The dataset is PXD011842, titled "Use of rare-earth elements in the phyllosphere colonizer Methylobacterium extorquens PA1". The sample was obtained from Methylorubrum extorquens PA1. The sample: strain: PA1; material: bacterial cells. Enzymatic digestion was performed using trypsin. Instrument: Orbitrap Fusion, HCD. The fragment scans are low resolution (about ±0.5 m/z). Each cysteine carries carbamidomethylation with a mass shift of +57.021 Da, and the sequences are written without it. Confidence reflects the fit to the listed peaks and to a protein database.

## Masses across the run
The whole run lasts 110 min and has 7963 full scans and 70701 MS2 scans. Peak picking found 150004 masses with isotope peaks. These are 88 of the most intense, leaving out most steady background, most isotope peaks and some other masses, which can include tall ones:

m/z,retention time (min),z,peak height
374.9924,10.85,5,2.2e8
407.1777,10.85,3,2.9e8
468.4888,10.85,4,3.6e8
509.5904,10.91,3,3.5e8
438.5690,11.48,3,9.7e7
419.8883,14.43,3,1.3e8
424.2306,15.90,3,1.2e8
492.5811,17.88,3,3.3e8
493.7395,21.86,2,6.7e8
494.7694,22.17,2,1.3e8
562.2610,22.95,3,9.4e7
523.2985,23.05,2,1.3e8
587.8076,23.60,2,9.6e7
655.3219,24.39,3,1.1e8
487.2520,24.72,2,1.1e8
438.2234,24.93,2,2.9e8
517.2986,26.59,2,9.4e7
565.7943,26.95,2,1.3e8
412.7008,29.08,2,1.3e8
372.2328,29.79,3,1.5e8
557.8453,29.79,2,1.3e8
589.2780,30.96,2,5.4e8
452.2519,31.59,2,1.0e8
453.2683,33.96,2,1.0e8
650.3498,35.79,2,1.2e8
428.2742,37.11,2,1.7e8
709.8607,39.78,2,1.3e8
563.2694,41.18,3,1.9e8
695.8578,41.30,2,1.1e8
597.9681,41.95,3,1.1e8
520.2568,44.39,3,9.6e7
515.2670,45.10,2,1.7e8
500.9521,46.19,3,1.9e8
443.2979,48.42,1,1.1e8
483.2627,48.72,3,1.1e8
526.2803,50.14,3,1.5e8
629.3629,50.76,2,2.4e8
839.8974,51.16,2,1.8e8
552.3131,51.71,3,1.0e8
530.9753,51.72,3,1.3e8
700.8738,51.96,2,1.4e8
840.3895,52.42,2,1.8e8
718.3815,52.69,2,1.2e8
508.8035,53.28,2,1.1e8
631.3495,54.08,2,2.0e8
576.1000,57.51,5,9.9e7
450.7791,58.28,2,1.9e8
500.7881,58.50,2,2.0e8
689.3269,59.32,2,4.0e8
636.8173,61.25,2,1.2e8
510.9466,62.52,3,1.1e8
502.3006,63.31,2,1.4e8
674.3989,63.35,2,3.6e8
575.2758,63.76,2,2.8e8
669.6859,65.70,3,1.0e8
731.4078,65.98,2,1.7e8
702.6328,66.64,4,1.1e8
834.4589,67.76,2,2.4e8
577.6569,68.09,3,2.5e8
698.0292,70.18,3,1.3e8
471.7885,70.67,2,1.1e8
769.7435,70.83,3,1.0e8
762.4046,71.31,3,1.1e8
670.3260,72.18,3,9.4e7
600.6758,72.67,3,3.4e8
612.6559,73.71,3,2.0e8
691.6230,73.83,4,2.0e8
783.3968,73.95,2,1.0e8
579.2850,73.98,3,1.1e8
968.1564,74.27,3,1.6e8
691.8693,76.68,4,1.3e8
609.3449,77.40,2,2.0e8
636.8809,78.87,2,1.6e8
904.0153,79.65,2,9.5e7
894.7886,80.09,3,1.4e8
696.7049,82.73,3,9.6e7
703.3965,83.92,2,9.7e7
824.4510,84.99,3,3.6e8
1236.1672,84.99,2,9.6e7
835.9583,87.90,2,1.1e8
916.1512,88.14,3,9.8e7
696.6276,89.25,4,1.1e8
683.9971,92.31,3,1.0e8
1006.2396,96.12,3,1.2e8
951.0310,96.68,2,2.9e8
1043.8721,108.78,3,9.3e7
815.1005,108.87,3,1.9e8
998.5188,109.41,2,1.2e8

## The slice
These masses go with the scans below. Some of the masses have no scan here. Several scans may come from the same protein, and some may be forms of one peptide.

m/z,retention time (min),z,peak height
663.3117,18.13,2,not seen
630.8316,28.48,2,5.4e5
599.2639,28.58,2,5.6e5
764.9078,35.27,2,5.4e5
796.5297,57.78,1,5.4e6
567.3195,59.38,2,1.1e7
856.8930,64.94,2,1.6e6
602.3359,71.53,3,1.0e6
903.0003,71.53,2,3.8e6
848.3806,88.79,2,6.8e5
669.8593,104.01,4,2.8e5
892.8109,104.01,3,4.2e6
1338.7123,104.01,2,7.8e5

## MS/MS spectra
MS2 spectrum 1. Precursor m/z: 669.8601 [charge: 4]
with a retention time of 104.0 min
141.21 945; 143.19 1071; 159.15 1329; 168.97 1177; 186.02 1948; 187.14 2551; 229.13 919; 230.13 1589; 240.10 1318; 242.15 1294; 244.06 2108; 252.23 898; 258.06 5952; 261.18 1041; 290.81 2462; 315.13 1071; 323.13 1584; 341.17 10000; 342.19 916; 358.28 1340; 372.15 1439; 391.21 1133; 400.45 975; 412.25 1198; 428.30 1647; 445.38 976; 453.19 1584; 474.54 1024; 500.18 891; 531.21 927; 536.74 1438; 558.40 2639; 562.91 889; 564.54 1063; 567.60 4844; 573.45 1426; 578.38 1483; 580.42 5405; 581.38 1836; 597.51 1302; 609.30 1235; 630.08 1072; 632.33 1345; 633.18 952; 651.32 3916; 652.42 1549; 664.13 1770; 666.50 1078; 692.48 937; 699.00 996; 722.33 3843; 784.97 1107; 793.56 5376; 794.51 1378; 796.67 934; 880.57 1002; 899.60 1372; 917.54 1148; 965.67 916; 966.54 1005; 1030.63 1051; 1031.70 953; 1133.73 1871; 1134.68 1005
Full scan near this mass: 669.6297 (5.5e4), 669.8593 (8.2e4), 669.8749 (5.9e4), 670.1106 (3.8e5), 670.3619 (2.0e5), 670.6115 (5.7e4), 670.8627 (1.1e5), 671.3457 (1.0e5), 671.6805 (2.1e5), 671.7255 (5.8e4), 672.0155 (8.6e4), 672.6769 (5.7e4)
Ion assignments:
y3: 341.17
b2: 258.06
y6: 580.42
y9: 793.56
y13^2: 567.60
y7: 651.32
y8: 722.33
y6^2: 290.81
y2: 244.06
y6+i: 581.38
a2: 230.13
y3-H2O: 323.13
y7+i: 652.42
y9+i: 794.51
W immonium: 159.15
b2-H2O: 240.10
y5^2: 242.15
y4: 412.25
b9: 917.54
b10: 1030.63
y20^2: 880.57
Proposed peptide: AWLTGFLAGLDAAAGQPATAAAAPAAPPK
Probability: 90%

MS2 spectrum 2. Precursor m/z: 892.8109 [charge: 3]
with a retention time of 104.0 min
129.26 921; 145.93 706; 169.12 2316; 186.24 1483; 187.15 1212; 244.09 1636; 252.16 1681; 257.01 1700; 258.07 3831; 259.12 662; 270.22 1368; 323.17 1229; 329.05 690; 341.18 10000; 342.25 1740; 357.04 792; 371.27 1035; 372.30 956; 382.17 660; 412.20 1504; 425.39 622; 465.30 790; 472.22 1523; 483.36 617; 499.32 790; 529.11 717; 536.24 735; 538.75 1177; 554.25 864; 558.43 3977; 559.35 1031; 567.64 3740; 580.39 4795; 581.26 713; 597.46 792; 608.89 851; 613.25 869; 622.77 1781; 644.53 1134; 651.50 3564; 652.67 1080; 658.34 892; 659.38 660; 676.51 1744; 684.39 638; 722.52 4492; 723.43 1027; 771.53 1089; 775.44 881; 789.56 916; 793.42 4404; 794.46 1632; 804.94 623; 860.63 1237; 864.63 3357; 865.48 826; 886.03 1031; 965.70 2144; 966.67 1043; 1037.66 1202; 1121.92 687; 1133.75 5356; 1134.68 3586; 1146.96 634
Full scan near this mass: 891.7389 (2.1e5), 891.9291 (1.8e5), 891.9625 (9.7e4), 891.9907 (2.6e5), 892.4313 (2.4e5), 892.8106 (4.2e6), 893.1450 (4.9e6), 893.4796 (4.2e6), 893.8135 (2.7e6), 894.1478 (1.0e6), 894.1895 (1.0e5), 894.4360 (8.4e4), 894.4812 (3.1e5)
The same neutral mass as scan 1, at another charge and at about the same time. Recurring here: that scan's y2, y3, y4, y6, y7, y8, y9 and y13^2.
Ion assignments:
y3: 341.18
y13: 1133.75
y6: 580.39
y8: 722.52
y9: 793.42
b2: 258.07
y13^2: 567.64
y13+i: 1134.68
y7: 651.50
y10: 864.63
y11: 965.70
b6: 676.51
y2: 244.09
y9+i: 794.46
b4: 472.22
y4: 412.20
b8: 860.63
b13^2: 644.53
b7-H2O: 771.53
y7+i: 652.67
y11+i: 966.67
b3: 371.27
y8+i: 723.43
y1-H2O: 129.26
b7: 789.56
b6-H2O: 658.34
y9-H2O: 775.44
y10+i: 865.48
y5-H2O: 465.30
b5: 529.11
y6+i: 581.26
y5: 483.36
Proposed peptide: AWLTGFLAGLDAAAGQPATAAAAPAAPPK
Probability: 99%

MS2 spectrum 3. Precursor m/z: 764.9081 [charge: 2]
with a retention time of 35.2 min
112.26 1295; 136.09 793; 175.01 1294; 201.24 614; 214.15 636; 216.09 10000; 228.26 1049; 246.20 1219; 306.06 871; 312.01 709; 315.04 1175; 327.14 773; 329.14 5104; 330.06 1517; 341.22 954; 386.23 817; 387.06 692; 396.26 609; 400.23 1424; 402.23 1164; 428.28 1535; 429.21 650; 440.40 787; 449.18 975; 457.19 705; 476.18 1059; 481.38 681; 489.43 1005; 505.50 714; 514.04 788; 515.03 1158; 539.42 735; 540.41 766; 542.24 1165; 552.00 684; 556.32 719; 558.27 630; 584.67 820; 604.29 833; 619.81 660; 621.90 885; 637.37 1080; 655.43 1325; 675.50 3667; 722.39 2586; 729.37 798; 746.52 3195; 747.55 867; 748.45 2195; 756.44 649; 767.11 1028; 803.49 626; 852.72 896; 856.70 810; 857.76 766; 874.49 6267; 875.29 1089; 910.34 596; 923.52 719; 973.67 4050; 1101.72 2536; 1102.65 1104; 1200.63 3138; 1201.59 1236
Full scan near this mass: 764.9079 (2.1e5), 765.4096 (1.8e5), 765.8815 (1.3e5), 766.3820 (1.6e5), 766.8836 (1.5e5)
Ion assignments:
b2: 216.09
y8: 874.49
b3: 329.14
y9: 973.67
y6: 675.50
y7: 746.52
y11: 1200.63
y10: 1101.72
b4: 428.28
a4: 400.23
b6: 655.43
y1: 175.01
y11+i: 1201.59
y2: 246.20
y10+i: 1102.65
b6-H2O: 637.37
y4: 476.18
y2-H2O: 228.26
y7+i: 747.55
y5: 604.29
y7-NH3: 729.37
b5-NH3: 539.42
b5: 556.32
b3-NH3: 312.01
Proposed peptide: SQIVQVQAAQTEAR
Probability: 99%

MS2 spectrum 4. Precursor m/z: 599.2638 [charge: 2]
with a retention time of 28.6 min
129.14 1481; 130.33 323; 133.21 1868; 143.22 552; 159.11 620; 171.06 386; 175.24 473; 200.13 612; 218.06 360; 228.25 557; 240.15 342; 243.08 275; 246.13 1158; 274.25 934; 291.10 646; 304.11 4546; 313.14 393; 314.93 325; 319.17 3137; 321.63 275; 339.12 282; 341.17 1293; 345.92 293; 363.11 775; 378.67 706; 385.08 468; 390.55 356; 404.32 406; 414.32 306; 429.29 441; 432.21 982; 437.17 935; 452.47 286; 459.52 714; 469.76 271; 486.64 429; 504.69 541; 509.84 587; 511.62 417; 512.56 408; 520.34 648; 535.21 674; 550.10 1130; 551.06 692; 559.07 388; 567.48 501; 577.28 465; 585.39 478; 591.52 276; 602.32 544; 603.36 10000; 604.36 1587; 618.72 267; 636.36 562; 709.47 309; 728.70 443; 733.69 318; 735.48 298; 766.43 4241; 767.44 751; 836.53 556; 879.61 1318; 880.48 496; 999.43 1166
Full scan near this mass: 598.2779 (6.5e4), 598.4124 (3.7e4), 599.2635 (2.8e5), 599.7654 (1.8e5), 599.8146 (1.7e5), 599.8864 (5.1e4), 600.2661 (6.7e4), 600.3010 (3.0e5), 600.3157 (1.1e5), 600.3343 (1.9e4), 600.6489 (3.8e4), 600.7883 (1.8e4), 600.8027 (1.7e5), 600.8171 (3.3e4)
Ion assignments:
y5: 603.36
y2: 304.11
y6: 766.43
b3: 319.17
y5+i: 604.36
y7: 879.61
b4: 432.21
y6+i: 767.44
a3: 291.10
b2: 159.11
y7+i: 880.48
y5-H2O: 585.39
y1: 175.24
b5-H2O: 577.28
a4: 404.32
b4-H2O: 414.32
Proposed peptide: TGCLYPSDER
Probability: 99%

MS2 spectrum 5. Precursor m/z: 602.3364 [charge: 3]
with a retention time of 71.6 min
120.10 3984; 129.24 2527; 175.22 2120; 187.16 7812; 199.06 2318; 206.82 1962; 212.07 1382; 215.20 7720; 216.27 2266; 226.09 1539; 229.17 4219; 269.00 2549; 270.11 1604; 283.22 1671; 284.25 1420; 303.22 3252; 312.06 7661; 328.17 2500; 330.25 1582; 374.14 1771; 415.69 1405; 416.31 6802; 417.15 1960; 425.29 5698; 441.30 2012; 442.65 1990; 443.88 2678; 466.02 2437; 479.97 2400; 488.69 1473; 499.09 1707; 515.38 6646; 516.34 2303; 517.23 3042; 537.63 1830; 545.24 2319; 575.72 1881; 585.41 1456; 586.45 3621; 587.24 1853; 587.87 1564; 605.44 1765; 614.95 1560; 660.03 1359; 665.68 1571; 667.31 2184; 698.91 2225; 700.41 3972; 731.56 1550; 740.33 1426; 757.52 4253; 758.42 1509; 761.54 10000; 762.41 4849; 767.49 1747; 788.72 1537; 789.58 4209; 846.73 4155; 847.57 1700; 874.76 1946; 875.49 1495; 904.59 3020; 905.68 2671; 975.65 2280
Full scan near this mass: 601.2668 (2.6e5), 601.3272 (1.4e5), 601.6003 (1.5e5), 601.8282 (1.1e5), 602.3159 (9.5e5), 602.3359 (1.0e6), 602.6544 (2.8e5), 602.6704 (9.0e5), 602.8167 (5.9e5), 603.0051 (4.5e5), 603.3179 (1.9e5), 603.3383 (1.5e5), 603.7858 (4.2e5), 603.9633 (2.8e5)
Ion assignments:
a2: 187.16
b2: 215.20
y3: 416.31
y4: 515.38
y7 or b8: 757.52
F immonium: 120.10
y6: 700.41
y5: 586.45
y2: 303.22
y8: 904.59
y4+i: 516.34
y1: 175.22
b4: 441.30
y3+i: 417.15
Proposed peptide: TLLITGGTGSFGNAVIQR
Probability: 99%

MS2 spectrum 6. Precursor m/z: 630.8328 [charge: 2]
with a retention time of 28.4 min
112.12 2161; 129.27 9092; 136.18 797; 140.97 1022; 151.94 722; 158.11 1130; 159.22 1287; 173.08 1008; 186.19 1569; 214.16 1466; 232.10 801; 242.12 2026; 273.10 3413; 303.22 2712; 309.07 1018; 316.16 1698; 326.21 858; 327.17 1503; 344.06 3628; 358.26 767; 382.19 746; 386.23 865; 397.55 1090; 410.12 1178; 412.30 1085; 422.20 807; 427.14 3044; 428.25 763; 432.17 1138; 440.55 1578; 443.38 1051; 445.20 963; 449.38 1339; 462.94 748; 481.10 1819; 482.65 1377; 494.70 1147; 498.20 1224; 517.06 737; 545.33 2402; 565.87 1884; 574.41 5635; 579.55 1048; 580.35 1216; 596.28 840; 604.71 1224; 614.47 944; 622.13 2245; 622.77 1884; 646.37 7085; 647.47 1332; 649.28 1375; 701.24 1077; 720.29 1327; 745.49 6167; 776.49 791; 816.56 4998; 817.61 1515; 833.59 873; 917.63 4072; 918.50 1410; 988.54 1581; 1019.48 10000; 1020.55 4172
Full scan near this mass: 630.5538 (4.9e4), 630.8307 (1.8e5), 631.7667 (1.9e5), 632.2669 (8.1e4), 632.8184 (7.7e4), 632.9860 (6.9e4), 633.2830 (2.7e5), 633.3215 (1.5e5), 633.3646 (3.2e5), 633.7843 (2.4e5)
Ion assignments:
y5: 646.37
y6: 745.49
y7: 816.56
y8: 917.63
b4: 344.06
b3: 273.10
b5-H2O: 427.14
y2: 303.22
y4: 545.33
precursor-H2O^2: 622.13
a4: 316.16
y9: 988.54
y7+i: 817.61
b4-NH3: 327.17
y8+i: 918.50
y5+i: 647.47
b2: 159.22
b6-H2O: 498.20
y11^2: 580.35
y3: 432.17
y1-NH3: 158.11
b5: 445.20
b4-H2O: 326.21
Proposed peptide: TGNATAVTLEQR
Probability: 99%

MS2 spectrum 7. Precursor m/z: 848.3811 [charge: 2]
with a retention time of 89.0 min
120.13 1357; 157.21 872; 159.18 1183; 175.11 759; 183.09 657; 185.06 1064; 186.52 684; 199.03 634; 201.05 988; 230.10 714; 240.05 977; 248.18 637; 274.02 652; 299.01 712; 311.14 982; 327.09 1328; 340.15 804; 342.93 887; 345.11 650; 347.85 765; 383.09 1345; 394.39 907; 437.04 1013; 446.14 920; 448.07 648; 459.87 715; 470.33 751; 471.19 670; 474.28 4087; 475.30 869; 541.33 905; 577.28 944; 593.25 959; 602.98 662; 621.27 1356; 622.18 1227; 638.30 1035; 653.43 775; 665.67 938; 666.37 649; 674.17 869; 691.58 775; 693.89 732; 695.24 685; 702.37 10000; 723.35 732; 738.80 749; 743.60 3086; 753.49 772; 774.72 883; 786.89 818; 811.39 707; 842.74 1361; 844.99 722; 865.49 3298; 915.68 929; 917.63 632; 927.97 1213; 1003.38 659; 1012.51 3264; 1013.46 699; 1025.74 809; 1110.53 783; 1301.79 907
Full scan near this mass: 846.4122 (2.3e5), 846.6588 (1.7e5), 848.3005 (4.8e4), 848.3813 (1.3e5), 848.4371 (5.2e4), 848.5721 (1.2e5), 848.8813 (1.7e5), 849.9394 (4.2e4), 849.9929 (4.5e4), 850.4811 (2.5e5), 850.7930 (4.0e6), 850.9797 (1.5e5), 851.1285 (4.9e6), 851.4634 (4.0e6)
Ion assignments:
y6: 702.37
y4: 474.28
y7: 865.49
y8: 1012.51
y12^2: 743.60
F immonium: 120.13
y1-H2O: 157.21
y4+i: 475.30
y1: 175.11
y8+i: 1013.46
a2: 183.09
y3: 345.11
b6-H2O: 666.37
Proposed peptide: (-17.03)-QVPSCEFYPMEAVR
Probability: 99%

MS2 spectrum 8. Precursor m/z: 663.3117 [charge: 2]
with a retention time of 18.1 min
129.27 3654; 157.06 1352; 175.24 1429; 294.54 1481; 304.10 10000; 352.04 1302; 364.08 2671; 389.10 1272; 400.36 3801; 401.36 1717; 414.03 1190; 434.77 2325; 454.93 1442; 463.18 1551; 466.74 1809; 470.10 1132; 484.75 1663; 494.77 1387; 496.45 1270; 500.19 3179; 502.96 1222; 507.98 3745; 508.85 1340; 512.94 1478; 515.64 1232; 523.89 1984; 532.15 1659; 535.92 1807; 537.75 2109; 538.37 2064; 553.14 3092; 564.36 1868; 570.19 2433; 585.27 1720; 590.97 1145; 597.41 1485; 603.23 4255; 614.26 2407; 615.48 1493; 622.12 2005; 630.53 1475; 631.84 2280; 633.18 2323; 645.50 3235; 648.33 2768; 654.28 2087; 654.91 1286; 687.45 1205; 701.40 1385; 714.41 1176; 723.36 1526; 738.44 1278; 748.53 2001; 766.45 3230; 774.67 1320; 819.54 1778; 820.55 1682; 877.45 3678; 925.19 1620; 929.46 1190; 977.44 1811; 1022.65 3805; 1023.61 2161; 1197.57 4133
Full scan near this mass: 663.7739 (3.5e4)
Relative to scan 4, this peptide measures about 128.10 Da heavier. Recurring here: scan 4's y1, y2, y5 and y6.
Ion assignments:
y2: 304.10
y5: 603.23
y10: 1197.57
b9: 1022.65
y6: 766.45
b9+i: 1023.61
precursor-H2O^2: 654.28
y5-H2O: 585.27
b6: 723.36
y1: 175.24
y1-H2O: 157.06
Proposed peptide: KTGCLYPSDER
Probability: 99%

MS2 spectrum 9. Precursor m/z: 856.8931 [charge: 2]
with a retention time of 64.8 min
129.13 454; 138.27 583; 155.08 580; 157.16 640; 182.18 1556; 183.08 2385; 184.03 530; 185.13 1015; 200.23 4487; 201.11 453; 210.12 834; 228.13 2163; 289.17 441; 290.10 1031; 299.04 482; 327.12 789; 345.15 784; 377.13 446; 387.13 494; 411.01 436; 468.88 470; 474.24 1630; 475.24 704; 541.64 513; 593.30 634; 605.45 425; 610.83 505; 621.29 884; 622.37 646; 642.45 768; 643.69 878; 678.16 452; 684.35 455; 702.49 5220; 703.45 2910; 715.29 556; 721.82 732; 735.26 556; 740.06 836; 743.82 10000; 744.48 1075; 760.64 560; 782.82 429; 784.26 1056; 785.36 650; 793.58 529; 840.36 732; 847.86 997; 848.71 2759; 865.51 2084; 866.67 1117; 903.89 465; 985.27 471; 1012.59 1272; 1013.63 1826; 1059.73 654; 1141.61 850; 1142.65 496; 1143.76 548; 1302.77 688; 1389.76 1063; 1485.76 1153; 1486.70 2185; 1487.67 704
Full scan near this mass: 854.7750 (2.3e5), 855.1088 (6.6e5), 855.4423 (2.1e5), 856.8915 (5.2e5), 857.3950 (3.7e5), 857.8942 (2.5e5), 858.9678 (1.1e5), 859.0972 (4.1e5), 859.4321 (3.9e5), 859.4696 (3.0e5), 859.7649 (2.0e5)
Relative to scan 7, this peptide measures about 17.02 Da heavier. The peaks in common include scan 7's y3, y4, y6, y7, y8 and y12^2.
Ion assignments:
y12^2: 743.82
y6: 702.49
a2: 200.23
y6+i: 703.45
b2: 228.13
y7: 865.51
y4: 474.24
y8: 1012.59
y12: 1485.76
y7+i: 866.67
precursor-H2O^2: 847.86
y9: 1141.61
b2-H2O: 210.12
y3: 345.15
y4+i: 475.24
y1-H2O: 157.16
y9+i: 1142.65
y5: 605.45
Proposed peptide: QVPSCEFYPMEAVR
Probability: 99%

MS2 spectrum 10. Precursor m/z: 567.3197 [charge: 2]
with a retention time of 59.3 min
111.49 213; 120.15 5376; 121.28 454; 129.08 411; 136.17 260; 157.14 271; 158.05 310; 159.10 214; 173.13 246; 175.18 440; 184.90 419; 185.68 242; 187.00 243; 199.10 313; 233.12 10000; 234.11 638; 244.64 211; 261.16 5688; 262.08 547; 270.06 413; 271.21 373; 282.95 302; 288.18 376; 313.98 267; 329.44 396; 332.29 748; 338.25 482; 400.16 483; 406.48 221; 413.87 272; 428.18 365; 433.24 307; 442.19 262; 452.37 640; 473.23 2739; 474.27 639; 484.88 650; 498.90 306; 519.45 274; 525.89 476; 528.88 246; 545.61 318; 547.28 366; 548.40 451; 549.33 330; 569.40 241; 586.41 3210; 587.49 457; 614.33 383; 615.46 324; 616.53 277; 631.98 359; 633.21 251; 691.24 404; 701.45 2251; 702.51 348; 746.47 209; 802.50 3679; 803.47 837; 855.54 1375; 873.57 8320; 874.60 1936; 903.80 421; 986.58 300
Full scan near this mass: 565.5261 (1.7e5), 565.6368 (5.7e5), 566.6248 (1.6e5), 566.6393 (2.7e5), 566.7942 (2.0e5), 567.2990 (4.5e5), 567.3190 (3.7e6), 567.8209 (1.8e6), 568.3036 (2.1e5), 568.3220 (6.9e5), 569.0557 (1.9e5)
Ion assignments:
a2: 233.12
y8: 873.57
b2: 261.16
y7: 802.50
y5: 586.41
y4: 473.23
y6: 701.45
y8+i: 874.60
y8-H2O: 855.54
y7+i: 803.47
b3: 332.29
y4+i: 474.27
y5+i: 587.49
b5: 548.40
y1: 175.18
y2: 288.18
y6+i: 702.51
b4: 433.24
y9: 986.58
y1-H2O: 157.14
y5-NH3: 569.40
Proposed peptide: FLATDIGQIR
Probability: 99%

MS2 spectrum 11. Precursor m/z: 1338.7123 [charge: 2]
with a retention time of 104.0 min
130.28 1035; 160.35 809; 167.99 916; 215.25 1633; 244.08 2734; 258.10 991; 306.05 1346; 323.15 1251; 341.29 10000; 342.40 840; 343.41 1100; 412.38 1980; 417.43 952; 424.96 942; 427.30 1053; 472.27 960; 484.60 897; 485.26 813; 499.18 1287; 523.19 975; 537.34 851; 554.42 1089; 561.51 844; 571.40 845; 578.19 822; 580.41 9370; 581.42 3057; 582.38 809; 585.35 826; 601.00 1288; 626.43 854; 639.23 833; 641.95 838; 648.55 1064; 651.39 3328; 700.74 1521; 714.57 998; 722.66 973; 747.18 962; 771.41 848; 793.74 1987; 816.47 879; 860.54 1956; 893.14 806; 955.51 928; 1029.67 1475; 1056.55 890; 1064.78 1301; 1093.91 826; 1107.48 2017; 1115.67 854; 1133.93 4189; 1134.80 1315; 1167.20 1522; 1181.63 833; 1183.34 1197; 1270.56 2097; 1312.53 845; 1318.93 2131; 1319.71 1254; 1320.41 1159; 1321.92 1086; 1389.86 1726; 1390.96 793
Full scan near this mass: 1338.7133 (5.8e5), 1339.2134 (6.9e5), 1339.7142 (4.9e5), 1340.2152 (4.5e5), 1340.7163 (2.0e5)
The same neutral mass as scan 2, in a different charge state and at about the same time. Recurring here: that scan's y2, y3, y4, y6, y7, y8, y9 and y13.
Ion assignments:
y3: 341.29
y6: 580.41
y13: 1133.93
y7: 651.39
y6+i: 581.42
y2: 244.08
y15: 1318.93
y9: 793.74
y4: 412.38
b8: 860.54
y16: 1389.86
y13+i: 1134.80
a3: 343.41
a6: 648.55
b2: 258.10
y8: 722.66
b4: 472.27
y13-H2O: 1115.67
b7-H2O: 771.41
y16+i: 1390.96
Proposed peptide: AWLTGFLAGLDAAAGQPATAAAAPAAPPK
Probability: 90%

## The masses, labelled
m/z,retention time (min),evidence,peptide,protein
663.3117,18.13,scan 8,KTGCLYPSDER,Glutathione S-transferase (A0A1S1P1X4)
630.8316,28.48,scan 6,TGNATAVTLEQR,Efflux RND transporter periplasmic adaptor subunit (A0AAX3WEE2)
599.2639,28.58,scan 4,TGCLYPSDER,Glutathione S-transferase (A0A1S1P1X4)
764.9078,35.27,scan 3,SQIVQVQAAQTEAR,Efflux RND transporter periplasmic adaptor subunit (A0AAX3WEE2)
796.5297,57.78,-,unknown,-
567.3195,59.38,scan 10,FLATDIGQIR,capD
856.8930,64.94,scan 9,QVPSCEFYPMEAVR,capD
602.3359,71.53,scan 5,TLLITGGTGSFGNAVIQR,capD
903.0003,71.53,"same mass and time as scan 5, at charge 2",TLLITGGTGSFGNAVIQR,capD
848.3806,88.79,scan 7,(-17.03)-QVPSCEFYPMEAVR,capD
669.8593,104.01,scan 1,AWLTGFLAGLDAAAGQPATAAAAPAAPPK,a variant or close relative of Sulfite reductase [NADPH] flavoprotein alpha-component (B7L0Y3)
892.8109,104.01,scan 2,AWLTGFLAGLDAAAGQPATAAAAPAAPPK,a variant or close relative of Sulfite reductase [NADPH] flavoprotein alpha-component (B7L0Y3)
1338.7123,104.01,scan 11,AWLTGFLAGLDAAAGQPATAAAAPAAPPK,a variant or close relative of Sulfite reductase [NADPH] flavoprotein alpha-component (B7L0Y3)

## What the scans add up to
- Scans 3 and 6: 2 peptides of Efflux RND transporter periplasmic adaptor subunit (KEC54_22110, A0AAX3WEE2, Methylorubrum extorquens). These scans cover residues 130-143 and 155-166 of its 402 residues.
- Scans 4 and 8: 2 peptides of Glutathione S-transferase (BK022_21855, A0A1S1P1X4, Methylorubrum extorquens). These scans cover residues 88-98 of its 211 residues.
- Scans 5, 7, 9 and 10: 3 peptides of UDP-glucose 4-epimerase (capD, A0A2N9ALR5, Methylorubrum extorquens). These scans cover residues 6-33 and 85-98 of its 344 residues.